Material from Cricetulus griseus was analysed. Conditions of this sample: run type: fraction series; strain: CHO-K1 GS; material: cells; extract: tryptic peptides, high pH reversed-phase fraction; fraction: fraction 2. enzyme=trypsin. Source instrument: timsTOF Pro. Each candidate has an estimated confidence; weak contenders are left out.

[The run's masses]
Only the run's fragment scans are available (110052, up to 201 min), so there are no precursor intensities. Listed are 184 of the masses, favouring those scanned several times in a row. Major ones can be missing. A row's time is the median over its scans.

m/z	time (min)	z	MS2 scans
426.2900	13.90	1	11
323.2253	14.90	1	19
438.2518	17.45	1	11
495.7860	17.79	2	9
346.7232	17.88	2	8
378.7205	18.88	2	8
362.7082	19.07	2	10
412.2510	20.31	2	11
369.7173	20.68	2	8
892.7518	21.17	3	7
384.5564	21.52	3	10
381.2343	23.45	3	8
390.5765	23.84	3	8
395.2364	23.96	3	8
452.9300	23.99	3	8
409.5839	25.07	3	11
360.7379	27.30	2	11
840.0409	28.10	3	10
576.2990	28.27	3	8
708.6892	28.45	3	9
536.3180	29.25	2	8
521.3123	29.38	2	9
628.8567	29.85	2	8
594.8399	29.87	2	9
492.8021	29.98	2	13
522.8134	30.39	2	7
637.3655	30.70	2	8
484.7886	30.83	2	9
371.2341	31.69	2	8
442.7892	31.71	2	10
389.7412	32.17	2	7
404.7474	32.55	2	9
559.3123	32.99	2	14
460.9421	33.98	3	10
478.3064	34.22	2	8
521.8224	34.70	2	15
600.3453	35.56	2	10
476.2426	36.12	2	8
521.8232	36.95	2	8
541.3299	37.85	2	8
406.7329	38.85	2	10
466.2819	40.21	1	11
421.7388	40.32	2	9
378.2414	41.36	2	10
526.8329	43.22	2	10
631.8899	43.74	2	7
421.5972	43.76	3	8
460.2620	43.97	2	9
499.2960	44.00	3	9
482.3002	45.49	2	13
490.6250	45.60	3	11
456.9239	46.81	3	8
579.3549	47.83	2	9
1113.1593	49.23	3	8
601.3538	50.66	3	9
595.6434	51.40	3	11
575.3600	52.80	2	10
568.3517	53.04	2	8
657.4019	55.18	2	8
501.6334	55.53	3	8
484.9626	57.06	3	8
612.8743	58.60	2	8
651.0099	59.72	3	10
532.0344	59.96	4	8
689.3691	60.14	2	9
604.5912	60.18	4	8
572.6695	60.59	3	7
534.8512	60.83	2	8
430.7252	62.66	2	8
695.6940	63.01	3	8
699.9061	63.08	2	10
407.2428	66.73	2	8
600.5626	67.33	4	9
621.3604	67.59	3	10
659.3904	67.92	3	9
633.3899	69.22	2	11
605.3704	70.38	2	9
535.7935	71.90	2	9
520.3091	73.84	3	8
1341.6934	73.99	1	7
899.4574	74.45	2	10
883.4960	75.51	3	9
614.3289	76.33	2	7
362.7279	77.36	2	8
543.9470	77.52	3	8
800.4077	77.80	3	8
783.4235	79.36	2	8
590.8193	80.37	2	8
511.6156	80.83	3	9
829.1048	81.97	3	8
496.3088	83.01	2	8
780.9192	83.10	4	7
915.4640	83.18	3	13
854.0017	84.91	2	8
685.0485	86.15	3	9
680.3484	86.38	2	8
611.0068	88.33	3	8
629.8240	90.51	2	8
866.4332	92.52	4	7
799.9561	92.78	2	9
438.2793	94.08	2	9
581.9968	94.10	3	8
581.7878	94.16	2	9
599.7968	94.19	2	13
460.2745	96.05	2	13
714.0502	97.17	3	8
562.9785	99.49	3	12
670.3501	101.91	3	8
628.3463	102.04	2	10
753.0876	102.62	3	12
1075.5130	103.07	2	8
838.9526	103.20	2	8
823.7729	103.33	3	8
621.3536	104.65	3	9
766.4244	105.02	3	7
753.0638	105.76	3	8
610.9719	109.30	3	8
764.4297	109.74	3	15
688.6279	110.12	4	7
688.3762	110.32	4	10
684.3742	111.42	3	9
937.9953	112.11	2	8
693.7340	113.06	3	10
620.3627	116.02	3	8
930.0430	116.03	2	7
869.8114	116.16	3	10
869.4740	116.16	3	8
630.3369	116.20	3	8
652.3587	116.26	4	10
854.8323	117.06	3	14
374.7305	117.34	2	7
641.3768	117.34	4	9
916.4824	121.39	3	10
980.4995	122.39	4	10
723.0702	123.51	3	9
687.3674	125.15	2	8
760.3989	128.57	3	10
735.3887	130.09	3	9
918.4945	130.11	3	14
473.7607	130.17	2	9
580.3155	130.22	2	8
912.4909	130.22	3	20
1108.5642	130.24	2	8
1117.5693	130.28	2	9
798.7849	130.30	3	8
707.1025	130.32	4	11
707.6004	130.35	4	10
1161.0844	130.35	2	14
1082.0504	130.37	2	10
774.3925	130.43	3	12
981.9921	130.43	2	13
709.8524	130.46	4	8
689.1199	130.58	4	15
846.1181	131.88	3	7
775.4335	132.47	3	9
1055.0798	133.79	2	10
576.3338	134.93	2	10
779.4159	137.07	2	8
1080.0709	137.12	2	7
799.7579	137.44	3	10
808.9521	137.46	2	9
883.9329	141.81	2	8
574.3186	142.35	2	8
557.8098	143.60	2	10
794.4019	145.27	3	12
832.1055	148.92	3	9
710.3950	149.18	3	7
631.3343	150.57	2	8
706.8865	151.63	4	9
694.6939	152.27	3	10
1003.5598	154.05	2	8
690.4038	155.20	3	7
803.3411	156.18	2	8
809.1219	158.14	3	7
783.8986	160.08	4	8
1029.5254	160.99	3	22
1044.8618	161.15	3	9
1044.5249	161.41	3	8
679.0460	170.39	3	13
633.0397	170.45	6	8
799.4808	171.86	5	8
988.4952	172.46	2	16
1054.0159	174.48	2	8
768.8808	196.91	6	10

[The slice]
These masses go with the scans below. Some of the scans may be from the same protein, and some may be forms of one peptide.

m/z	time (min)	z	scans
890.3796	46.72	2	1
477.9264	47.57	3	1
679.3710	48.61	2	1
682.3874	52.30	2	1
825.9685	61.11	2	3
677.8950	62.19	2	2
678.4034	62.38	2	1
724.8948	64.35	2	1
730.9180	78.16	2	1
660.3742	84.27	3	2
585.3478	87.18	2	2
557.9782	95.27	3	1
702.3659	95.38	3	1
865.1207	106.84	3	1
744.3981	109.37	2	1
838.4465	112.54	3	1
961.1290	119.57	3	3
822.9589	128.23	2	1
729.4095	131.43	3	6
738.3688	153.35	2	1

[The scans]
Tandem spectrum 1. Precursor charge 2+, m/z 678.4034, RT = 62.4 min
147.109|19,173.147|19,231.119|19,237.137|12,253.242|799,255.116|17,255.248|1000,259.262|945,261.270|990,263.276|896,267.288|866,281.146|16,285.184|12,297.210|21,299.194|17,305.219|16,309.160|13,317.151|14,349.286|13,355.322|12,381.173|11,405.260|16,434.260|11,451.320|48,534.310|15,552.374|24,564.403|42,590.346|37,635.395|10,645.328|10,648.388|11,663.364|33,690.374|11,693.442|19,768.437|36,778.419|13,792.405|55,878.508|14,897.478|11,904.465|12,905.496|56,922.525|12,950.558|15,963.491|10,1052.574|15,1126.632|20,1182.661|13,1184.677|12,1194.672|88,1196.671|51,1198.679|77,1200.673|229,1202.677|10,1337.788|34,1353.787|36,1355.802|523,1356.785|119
Peak assignments: y1 = 451.320, y2 = 564.403, b4 = 663.364, y3 = 693.442, b5 = 792.405, b6 = 905.496, precursor = 1355.802
Likeliest peptide: [+304.2071]-GTAEELK[+304.2071], weak

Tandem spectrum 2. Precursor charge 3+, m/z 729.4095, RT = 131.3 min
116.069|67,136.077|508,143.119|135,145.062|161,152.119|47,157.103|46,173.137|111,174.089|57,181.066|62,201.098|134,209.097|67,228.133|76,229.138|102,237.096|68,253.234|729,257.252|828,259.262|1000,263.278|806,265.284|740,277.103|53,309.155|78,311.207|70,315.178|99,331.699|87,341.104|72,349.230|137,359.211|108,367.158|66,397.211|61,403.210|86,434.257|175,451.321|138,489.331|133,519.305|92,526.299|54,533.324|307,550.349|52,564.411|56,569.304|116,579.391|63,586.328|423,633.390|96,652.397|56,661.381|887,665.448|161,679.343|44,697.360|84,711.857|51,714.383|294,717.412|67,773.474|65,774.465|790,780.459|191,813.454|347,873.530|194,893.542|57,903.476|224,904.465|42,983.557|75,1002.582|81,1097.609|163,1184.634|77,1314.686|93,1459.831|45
Peak assignments: Imm-Y = 136.077, y1 = 451.321, b2 = 519.305, y2 = 564.411, y3 = 665.448, b4 = 717.412, b6 = 903.476
Likeliest peptide: [+304.2071]-VDPTGEYENLVTIK[+304.2071], strong

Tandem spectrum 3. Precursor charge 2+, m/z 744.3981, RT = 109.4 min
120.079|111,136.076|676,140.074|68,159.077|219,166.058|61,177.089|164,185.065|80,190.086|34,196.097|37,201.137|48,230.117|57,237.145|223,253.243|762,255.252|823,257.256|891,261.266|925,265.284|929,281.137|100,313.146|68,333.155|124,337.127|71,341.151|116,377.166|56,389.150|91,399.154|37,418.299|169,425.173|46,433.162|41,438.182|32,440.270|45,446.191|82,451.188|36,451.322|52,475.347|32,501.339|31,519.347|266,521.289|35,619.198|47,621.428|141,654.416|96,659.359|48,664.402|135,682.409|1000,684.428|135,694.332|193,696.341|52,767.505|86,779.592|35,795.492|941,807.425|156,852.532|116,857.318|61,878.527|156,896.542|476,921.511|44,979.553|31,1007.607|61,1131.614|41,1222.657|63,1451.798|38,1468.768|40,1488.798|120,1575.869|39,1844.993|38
Peak assignments: Imm-Y = 136.076, y2-H2O = 159.077, y2 = 177.089, y3-H2O = 230.117, b1 = 418.299, y5-H2O = 446.191, b2-H2O = 501.339, b2 = 519.347, a3 = 654.416, b3-H2O = 664.402, b3 = 682.409, a4 = 767.505, b4 = 795.492, b5-H2O = 878.527, b5 = 896.542, b8-H2O = 1222.657
Likeliest peptide: [+304.2071]-ITYITQTDASA, very strong

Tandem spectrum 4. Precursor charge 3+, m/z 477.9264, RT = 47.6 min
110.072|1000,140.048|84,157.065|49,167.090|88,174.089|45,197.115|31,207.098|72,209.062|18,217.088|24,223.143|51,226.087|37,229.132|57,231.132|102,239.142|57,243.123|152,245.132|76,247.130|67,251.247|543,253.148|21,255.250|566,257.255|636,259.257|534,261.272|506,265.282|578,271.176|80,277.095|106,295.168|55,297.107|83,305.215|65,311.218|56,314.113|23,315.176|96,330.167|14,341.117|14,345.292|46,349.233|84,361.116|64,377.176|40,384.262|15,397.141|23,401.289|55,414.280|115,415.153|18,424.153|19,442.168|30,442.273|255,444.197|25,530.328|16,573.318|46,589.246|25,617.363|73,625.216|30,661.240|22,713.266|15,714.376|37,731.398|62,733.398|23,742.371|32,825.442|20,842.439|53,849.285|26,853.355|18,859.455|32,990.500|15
Peak assignments: Imm-H = 110.072, y2-NH3 = 271.176, whole tag = 305.215, internal SEI = 330.167, y3-NH3 = 384.262, y3 = 401.289, a1 = 414.280, b1 = 442.273, y4 = 530.328, b2 = 573.318, y5 = 617.363, y6-NH3 = 714.376, y6 = 731.398, y7-NH3 = 842.439, y7 = 859.455, y8 = 990.500
Likeliest peptide: [+304.2071]-HMQNSEIIR, very strong

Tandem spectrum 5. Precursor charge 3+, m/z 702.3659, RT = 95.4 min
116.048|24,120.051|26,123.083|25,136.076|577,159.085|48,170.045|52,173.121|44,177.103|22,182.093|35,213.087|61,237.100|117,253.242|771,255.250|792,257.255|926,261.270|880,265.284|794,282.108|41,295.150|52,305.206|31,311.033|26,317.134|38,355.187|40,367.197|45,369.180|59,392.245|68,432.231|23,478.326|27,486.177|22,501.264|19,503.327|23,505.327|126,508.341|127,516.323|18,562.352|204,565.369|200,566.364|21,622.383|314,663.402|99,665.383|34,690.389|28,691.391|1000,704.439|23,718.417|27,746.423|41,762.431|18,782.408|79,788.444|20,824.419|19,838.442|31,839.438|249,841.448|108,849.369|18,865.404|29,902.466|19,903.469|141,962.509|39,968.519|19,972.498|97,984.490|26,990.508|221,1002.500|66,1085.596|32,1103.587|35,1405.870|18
Peak assignments: Imm-Y = 136.076, b1 = 392.245, b2 = 505.327, y2 = 508.341, b3 = 562.352, y3 = 565.369, y4 = 622.383, a4 = 663.402, b4 = 691.391, y5 = 782.408, b5 = 788.444, y6 = 839.438, b6 = 903.469, a7 = 962.509, b7-H2O = 972.498, b7 = 990.508, y7 = 1002.500, b8-H2O = 1085.596, b8 = 1103.587
Likeliest peptide: [+304.2071]-SIGEPDSLYGC[+57.0215]GGGK[+304.2071], very strong

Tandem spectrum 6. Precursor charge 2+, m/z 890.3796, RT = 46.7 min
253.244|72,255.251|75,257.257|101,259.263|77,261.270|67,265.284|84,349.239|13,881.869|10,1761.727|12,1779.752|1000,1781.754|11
Peak assignments: precursor-NH3++ = 881.869, precursor = 1779.752
Likeliest peptide: [+304.2071]-FC[+57.0215]QC[+57.0215]SSEC[+57.0215]QNR, weak

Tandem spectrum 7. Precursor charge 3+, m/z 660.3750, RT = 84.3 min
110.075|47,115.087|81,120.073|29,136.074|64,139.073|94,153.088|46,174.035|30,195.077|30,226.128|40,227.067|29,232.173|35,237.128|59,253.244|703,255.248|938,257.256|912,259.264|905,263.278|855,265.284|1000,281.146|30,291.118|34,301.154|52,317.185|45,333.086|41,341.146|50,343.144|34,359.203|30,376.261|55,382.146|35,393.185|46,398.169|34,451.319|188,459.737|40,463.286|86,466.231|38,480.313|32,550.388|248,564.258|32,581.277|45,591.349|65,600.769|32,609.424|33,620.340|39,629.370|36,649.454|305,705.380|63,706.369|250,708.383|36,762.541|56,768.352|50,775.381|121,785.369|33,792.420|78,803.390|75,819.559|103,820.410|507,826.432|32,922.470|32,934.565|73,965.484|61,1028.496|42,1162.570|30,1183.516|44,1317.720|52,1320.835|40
Peak assignments: internal PQD = 341.146, internal PQDG = 398.169, y1 = 451.319, b2 = 463.286, y2 = 550.388, b3 = 591.349, y3 = 649.454, b4 = 706.369, y4 = 762.541, a5 = 792.420, b5-NH3 = 803.390, y5 = 819.559, b5 = 820.410, b7-NH3 = 1028.496
Likeliest peptide: [+304.2071]-ASQDNPQDGIVVK[+304.2071], very strong

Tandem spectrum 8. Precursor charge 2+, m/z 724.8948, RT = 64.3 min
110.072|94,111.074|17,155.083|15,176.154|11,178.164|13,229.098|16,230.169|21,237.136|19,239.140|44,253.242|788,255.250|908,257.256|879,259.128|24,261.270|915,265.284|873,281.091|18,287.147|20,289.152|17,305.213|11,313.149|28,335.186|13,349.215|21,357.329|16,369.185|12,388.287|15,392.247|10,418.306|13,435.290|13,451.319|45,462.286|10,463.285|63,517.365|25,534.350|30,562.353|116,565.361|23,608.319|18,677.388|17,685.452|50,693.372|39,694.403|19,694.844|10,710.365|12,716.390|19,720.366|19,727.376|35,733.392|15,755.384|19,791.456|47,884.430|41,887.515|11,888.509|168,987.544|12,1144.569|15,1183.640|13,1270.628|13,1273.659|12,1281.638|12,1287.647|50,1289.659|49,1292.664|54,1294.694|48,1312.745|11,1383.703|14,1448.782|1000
Peak assignments: whole tag = 305.213, b1 = 392.247, y1 = 451.319, y2 = 565.361, b3 = 608.319, y3 = 694.403, b4 = 755.384, b5 = 884.430, precursor = 1448.782
Likeliest peptide: [+304.2071]-SSEFENK[+304.2071], strong

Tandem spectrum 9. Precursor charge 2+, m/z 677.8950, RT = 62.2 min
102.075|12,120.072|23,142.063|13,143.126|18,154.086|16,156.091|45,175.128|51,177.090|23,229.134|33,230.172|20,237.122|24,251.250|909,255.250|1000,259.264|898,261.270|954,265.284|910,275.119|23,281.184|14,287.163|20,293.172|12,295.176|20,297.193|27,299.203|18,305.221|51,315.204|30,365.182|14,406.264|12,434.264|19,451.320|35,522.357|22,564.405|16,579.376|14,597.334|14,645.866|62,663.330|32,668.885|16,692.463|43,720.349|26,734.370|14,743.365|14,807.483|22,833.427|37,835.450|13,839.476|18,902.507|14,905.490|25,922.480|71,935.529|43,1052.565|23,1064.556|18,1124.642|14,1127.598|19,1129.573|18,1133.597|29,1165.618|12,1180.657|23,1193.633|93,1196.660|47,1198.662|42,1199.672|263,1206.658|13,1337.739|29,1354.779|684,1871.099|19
Peak assignments: a1 = 406.264, b1 = 434.264, y1 = 451.320, y2 = 564.405, b3 = 663.330, precursor-H2O++ = 668.885, y4 = 692.463, b4 = 734.370, y5 = 807.483, precursor = 1354.779
Likeliest peptide: [+304.2071]-ENDAGLK[+304.2071], strong

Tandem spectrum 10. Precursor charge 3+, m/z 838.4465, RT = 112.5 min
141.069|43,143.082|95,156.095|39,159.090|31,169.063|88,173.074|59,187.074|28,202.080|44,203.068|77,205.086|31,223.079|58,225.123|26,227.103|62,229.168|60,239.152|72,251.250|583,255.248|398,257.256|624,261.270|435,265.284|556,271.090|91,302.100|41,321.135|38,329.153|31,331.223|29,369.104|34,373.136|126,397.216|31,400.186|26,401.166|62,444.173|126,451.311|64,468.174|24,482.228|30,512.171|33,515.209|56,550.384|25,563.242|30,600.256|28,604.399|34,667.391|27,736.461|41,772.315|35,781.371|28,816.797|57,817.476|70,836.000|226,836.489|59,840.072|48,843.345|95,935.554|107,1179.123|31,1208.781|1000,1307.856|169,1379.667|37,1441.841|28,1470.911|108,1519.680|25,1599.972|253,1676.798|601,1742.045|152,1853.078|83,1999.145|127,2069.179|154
Peak assignments: b2-H2O = 169.063, b2 = 187.074, b3 = 302.100, b4 = 373.136, internal AAEQ = 400.186, b5 = 444.173, y1 = 451.311, b6 = 515.209, y2 = 550.384, b8 = 772.315, y9++ = 836.000, b9 = 843.345, y11++ = 935.554, y5 = 1208.781, y6 = 1307.856, y7 = 1470.911, y8 = 1599.972, y10 = 1742.045, y11-NH3 = 1853.078, y12 = 1999.145
Likeliest peptide: [+42.0106]-SGDAAAEQAAEYVPEK[+304.2071]VK[+304.2071], very strong

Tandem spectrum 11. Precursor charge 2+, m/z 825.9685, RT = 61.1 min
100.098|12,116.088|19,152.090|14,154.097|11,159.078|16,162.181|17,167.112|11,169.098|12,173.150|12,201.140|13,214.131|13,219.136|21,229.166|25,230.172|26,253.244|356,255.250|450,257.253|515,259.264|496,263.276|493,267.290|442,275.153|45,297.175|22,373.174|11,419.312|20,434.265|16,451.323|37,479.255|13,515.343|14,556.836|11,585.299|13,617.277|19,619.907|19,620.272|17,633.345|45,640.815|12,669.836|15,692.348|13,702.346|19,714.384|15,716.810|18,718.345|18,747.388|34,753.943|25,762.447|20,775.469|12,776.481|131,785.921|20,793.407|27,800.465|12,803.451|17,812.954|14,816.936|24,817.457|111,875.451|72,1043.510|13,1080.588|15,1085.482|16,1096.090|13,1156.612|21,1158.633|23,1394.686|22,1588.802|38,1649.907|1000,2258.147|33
Peak assignments: b1 = 434.265, y1 = 451.323, b3 = 633.345, b4 = 747.388, y4 = 776.481, precursor-NH3++ = 817.457, b5 = 875.451
Likeliest peptide: [+304.2071]-EAQNQPIDK[+304.2071], strong

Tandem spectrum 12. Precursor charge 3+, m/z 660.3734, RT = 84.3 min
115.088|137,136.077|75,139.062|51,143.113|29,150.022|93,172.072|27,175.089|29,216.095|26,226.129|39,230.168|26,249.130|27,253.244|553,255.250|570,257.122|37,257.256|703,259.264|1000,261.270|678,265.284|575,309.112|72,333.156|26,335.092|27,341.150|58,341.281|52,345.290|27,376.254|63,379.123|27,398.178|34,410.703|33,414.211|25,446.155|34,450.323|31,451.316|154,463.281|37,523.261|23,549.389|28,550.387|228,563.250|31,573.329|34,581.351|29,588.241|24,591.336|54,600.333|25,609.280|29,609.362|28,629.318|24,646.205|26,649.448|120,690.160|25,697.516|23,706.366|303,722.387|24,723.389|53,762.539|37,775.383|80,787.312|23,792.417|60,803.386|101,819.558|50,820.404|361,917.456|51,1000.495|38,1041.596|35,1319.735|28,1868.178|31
Same precursor as scan 7 and at about the same time. The peaks in common include scan 7's b3, b4, b5, y1, y2, y3, y4 and y5.
Peak assignments: b1 = 376.254, y1 = 451.316, b2 = 463.281, y2 = 550.387, b3-H2O = 573.329, b3 = 591.336, y3 = 649.448, b4 = 706.366, y4 = 762.539, a5 = 792.417, b5-NH3 = 803.386, y5 = 819.558, b5 = 820.404, b6 = 917.456
Likeliest peptide: [+304.2071]-ASQDNPQDGIVVK[+304.2071], very strong

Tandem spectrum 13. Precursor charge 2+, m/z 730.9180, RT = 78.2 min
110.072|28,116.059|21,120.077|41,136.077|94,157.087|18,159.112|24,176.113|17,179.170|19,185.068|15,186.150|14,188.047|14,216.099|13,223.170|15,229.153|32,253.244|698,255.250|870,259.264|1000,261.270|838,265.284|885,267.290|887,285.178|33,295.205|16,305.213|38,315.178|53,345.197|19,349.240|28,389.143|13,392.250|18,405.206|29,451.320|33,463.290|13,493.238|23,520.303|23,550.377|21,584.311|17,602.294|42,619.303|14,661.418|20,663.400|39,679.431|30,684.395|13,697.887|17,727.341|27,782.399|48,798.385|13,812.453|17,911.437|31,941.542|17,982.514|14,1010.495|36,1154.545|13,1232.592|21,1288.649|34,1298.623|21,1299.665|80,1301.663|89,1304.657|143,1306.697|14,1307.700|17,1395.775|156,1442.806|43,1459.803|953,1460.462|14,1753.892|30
Peak assignments: whole tag = 305.213, b1 = 392.250, y1 = 451.320, b2 = 520.303, y3-H2O = 661.418, y3 = 679.431, b4 = 782.399, b5 = 911.437, y5 = 941.542, a6 = 982.514, b6 = 1010.495
Likeliest peptide: [+304.2071]-SQFDEVK[+304.2071], strong

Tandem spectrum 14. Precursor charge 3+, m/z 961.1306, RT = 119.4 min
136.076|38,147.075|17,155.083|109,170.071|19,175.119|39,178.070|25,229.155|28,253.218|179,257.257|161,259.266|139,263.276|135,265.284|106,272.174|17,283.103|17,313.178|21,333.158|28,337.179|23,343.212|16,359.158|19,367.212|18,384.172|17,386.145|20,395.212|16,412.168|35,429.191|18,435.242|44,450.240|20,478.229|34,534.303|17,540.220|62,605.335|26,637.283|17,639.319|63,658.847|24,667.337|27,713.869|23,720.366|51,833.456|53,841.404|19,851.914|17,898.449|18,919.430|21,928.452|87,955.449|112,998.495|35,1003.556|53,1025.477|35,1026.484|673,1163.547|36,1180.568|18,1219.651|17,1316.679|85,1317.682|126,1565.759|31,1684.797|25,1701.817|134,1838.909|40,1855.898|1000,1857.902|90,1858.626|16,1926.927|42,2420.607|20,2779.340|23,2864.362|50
Peak assignments: Imm-Y = 136.076, internal PG = 155.083, y1 = 175.119, y2 = 272.174, internal PGPC[+57.0215] = 412.168, y3 = 435.242, y4 = 534.303, internal PGPC[+57.0215]Q = 540.220, y5 = 605.335, y12++ = 658.847, b3 = 667.337, y13-H2O++ = 713.869, y6 = 720.366, y7 = 833.456, b5 = 841.404, y17++ = 928.452, b7 = 955.449, a8 = 998.495, y9 = 1003.556, b8 = 1026.484, b10 = 1180.568, y11 = 1219.651, y12 = 1316.679, y12 isotope = 1317.682, y15-NH3 = 1684.797, y15 = 1701.817, y17 = 1855.898, y18 = 1926.927
Likeliest peptide: [+304.2071]-TTC[+57.0215]SSGGAPGPC[+57.0215]QPSEGLLDAVYPR, very strong

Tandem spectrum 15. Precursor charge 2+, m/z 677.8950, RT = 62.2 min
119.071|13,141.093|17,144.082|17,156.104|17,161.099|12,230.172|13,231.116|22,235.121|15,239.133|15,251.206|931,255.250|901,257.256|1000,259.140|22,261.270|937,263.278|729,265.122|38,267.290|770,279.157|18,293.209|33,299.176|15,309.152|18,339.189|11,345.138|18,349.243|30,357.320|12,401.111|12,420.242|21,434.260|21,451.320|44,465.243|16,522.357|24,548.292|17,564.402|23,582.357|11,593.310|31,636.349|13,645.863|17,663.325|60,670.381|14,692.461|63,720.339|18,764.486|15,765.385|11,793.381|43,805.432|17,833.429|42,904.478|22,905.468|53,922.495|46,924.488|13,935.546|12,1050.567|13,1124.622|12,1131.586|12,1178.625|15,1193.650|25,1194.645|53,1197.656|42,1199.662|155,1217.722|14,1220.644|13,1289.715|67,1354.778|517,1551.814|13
Same precursor as scan 9 and at about the same time. The peaks in common include scan 9's b1, b3, y1, y2 and y4.
Peak assignments: b1 = 434.260, y1 = 451.320, b2 = 548.292, y2 = 564.402, b3 = 663.325, y4 = 692.461, b6 = 904.478, precursor = 1354.778
Likeliest peptide: [+304.2071]-ENDAGLK[+304.2071], strong

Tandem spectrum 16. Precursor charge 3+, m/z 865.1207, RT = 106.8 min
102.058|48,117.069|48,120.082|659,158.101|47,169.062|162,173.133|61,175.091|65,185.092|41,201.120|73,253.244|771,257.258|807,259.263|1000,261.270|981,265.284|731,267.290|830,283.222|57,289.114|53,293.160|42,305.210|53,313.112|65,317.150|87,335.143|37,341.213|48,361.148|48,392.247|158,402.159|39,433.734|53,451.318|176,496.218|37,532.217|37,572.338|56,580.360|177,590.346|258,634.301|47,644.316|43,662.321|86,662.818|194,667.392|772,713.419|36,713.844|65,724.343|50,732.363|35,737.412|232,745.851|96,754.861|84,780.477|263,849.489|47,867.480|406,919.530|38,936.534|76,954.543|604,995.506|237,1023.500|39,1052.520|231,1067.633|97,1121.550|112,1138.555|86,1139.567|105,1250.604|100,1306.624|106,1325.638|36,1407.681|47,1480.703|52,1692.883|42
Peak assignments: Imm-F = 120.082, b1 = 392.247, internal EGSQ = 402.159, y1 = 451.318, b3-H2O = 572.338, y2 = 580.360, b3 = 590.346, y3 = 667.392, b4 = 737.412, y4 = 780.477, y5-H2O = 849.489, y6-H2O = 936.534, y6 = 954.543, b6 = 995.506, b7 = 1052.520, y7 = 1067.633, b8-H2O = 1121.550, b8 = 1139.567, b9-NH3 = 1250.604, b10-H2O = 1306.624, b11-H2O = 1407.681
Likeliest peptide: [+304.2071]-SPTFEEGSQGTTISSLSEK[+304.2071], very strong

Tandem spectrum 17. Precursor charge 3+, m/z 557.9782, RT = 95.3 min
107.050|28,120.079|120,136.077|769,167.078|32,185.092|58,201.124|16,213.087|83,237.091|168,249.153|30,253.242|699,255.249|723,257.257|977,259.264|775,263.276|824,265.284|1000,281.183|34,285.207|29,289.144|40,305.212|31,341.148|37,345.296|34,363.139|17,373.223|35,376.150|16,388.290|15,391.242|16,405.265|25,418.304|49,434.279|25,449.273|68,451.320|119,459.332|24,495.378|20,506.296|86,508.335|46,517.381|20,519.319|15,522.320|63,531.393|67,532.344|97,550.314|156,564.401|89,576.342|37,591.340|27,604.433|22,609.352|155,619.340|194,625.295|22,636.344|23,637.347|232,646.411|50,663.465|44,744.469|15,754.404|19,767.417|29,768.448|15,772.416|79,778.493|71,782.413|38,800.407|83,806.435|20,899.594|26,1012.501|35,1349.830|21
Peak assignments: whole tag = 305.212, b1 = 418.304, y1 = 451.320, y2 = 508.335, b2 = 531.393, b3 = 646.411, y5 = 767.417, b4 = 806.435
Likeliest peptide: [+304.2071]-IIDC[+57.0215]VGSDGK[+304.2071], strong

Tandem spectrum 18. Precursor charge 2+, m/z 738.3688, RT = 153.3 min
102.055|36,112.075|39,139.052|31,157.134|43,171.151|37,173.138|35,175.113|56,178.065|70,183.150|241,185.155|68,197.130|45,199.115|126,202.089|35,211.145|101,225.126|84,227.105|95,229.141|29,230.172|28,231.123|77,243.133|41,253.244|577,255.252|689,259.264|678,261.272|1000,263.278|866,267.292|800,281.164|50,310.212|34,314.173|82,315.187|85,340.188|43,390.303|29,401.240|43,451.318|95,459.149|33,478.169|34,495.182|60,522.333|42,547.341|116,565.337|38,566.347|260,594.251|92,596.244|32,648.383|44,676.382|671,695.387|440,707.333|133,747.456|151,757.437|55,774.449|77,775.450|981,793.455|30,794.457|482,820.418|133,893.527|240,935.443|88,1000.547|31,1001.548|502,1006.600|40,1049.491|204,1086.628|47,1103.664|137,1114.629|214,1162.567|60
Peak assignments: a1 = 102.055, b2-H2O = 225.126, b2 = 243.133, b3 = 314.173, y3 = 495.182, y4 = 594.251, y5 = 707.333, y6 = 820.418, y7 = 935.443, y8 = 1049.491, y9 = 1162.567
Likeliest peptide: [+42.0106]-SLALNDLLVC[+57.0215]C[+57.0215]R, strong

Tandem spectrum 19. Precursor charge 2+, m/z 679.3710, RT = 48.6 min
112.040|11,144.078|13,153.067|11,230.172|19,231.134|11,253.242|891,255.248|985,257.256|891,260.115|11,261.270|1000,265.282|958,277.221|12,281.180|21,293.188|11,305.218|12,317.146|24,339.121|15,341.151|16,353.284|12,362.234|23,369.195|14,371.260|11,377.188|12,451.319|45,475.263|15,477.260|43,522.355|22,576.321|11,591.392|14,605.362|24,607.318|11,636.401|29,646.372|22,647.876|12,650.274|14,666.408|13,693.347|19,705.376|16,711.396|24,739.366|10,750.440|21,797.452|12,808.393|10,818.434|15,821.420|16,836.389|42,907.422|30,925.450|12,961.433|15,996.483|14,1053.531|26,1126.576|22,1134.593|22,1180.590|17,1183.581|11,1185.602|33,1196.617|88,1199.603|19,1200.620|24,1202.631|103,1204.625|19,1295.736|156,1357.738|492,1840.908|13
Peak assignments: b1 = 362.234, y1 = 451.319, b2 = 477.260, y2 = 522.355, y3 = 636.401, y4 = 750.440, a5 = 808.393, b5 = 836.389, b6 = 907.422, precursor = 1357.738
Likeliest peptide: [+304.2071]-GDMNNAK[+304.2071], strong

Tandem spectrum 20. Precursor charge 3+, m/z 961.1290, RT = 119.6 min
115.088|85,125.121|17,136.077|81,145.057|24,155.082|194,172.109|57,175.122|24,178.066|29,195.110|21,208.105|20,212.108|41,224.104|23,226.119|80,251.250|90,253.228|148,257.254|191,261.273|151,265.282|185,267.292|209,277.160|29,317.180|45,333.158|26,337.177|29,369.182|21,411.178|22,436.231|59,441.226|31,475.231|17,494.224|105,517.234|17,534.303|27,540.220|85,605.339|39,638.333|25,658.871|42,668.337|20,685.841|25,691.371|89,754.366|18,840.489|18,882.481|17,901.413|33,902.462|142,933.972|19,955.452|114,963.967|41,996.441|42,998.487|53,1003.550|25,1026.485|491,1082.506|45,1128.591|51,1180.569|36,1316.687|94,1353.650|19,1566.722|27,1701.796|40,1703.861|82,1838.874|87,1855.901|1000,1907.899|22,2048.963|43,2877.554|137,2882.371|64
Same precursor as scan 14 and at about the same time. Recurring here: scan 14's b10, y1, y4, y5, y9, y12, y15 and y17.
Peak assignments: Imm-Y = 136.077, internal PG = 155.082, y1 = 175.122, internal QP = 226.119, y4 = 534.303, internal PGPC[+57.0215]Q = 540.220, y5 = 605.339, b4 = 754.366, b7 = 955.452, y18++ = 963.967, a8 = 998.487, y9 = 1003.550, b8 = 1026.485, b10 = 1180.569, y12 = 1316.687, y15 = 1701.796, y17-NH3 = 1838.874, y17 = 1855.901, b18 = 2048.963
Likeliest peptide: [+304.2071]-TTC[+57.0215]SSGGAPGPC[+57.0215]QPSEGLLDAVYPR, strong

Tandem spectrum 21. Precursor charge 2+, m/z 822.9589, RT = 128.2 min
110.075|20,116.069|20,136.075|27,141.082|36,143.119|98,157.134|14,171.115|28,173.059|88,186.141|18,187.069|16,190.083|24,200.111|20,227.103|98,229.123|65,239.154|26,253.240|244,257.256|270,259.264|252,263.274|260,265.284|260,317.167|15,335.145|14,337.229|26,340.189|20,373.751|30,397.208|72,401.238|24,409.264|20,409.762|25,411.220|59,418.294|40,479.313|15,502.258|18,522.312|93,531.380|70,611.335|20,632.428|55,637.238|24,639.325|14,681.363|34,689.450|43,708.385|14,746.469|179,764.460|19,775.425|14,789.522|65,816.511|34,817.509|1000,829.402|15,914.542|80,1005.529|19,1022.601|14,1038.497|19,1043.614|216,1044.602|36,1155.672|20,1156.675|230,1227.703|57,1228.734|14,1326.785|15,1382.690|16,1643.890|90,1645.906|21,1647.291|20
Peak assignments: y2-NH3 = 173.059, internal EG = 187.069, y2 = 190.083, internal PE = 227.103, internal APEL = 411.220, b1 = 418.294, b2 = 531.380, b3 = 632.428, b4 = 689.450, b5 = 746.469, b6 = 817.509, b8 = 1043.614, b9 = 1156.675, b10 = 1227.703, b11 = 1326.785
Likeliest peptide: [+304.2071]-IITGGAPELAVEGN, very strong

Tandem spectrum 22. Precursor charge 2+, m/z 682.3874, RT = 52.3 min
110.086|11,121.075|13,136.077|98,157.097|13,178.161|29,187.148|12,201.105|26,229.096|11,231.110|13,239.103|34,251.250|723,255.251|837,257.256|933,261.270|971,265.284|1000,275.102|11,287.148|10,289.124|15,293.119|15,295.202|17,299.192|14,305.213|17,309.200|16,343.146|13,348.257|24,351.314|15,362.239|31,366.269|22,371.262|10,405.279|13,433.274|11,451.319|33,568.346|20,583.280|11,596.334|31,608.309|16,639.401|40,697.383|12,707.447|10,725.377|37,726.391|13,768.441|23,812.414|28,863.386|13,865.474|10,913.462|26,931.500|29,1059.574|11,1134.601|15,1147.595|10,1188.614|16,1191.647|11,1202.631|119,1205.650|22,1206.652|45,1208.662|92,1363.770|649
Peak assignments: Imm-Y = 136.077, whole tag = 305.213, b1 = 362.239, a2 = 405.279, b2 = 433.274, y1 = 451.319, a3 = 568.346, b3 = 596.334, y3 = 639.401, a4 = 697.383, b4 = 725.377, y4 = 768.441, b5 = 812.414, b6 = 913.462, y5 = 931.500, precursor = 1363.770
Likeliest peptide: [+304.2071]-GAYESTK[+304.2071], strong

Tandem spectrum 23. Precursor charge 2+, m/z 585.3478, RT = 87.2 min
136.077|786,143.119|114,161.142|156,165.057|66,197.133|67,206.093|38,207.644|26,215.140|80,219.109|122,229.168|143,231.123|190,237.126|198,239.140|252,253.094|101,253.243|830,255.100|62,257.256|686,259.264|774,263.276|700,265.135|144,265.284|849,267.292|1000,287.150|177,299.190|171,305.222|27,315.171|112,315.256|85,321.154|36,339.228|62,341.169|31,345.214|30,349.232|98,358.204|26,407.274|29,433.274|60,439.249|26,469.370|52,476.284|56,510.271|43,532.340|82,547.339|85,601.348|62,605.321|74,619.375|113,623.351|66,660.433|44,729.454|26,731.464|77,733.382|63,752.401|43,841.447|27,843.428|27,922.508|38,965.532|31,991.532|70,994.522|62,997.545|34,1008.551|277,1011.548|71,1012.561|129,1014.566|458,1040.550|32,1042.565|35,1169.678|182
Peak assignments: y4 = 510.271, b2 = 547.339, y5 = 623.351, b3 = 660.433, y6 = 752.401
Likeliest peptide: [+304.2071]-LELFTSR, very weak

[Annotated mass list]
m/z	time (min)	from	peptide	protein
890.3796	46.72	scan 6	[+304.2071]-FC[+57.0215]QC[+57.0215]SSEC[+57.0215]QNR (uncertain)	Ezh2, if the peptide is right
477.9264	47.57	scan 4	[+304.2071]-HMQNSEIIR	Stag2
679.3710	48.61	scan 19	[+304.2071]-GDMNNAK[+304.2071]	Cstf3
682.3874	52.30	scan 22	[+304.2071]-GAYESTK[+304.2071]	Serine-protein kinase ATM (A0A9J7G270)
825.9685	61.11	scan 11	[+304.2071]-EAQNQPIDK[+304.2071]	Cstf3
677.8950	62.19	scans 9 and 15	[+304.2071]-ENDAGLK[+304.2071]	Serine-protein kinase ATM (A0A9J7G270)
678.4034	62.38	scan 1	[+304.2071]-GTAEELK[+304.2071] (uncertain)	Ezh2, if the peptide is right
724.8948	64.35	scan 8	[+304.2071]-SSEFENK[+304.2071]	Serine-protein kinase ATM (A0A9J7G270)
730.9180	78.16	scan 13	[+304.2071]-SQFDEVK[+304.2071]	Serine-protein kinase ATM (A0A9J7G270)
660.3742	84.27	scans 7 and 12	[+304.2071]-ASQDNPQDGIVVK[+304.2071]	Serine-protein kinase ATM (A0A9J7G270)
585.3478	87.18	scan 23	[+304.2071]-LELFTSR (only a guess)	Stag2, if the peptide is right
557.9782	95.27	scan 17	[+304.2071]-IIDC[+57.0215]VGSDGK[+304.2071]	Serine-protein kinase ATM (A0A9J7G270)
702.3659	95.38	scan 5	[+304.2071]-SIGEPDSLYGC[+57.0215]GGGK[+304.2071]	Serine-protein kinase ATM (A0A9J7G270)
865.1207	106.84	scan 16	[+304.2071]-SPTFEEGSQGTTISSLSEK[+304.2071]	Serine-protein kinase ATM (A0A9J7G270)
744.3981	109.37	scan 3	[+304.2071]-ITYITQTDASA	Cmtm7
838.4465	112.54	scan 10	[+42.0106]-SGDAAAEQAAEYVPEK[+304.2071]VK[+304.2071]	Cstf3
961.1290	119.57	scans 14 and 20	[+304.2071]-TTC[+57.0215]SSGGAPGPC[+57.0215]QPSEGLLDAVYPR	Cmtm7
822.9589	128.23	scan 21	[+304.2071]-IITGGAPELAVEGN	Cstf3
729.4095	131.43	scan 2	[+304.2071]-VDPTGEYENLVTIK[+304.2071]	Serine-protein kinase ATM (A0A9J7G270)
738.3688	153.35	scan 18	[+42.0106]-SLALNDLLVC[+57.0215]C[+57.0215]R	Serine-protein kinase ATM (A0A9J7G270)

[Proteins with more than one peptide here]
- Scans 2, 5, 7, 8, 9, 12, 13, 15, 16, 17, 18 and 22: 10 peptides of Serine-protein kinase ATM (LOC100754226, A0A9J7G270). These scans cover residues 2-13, 301-307, 1263-1269, 1633-1645, 1980-1998, 2017-2031, 2331-2337, 2412-2418, 2676-2689 and 2706-2715 of its 3061 residues.
- Scans 3, 14 and 20: 2 peptides of CKLF-like MARVEL transmembrane domain containing 7 (Cmtm7, A0A8C2MDV4). These scans cover residues 10-34 and 157-167 of its 167 residues.
- Scans 10, 11, 19 and 21: 4 peptides of Cleavage stimulation factor subunit 3 (Cstf3, G3GYX4). These scans cover residues 2-19, 41-49, 312-318 and 658-671 of its 717 residues.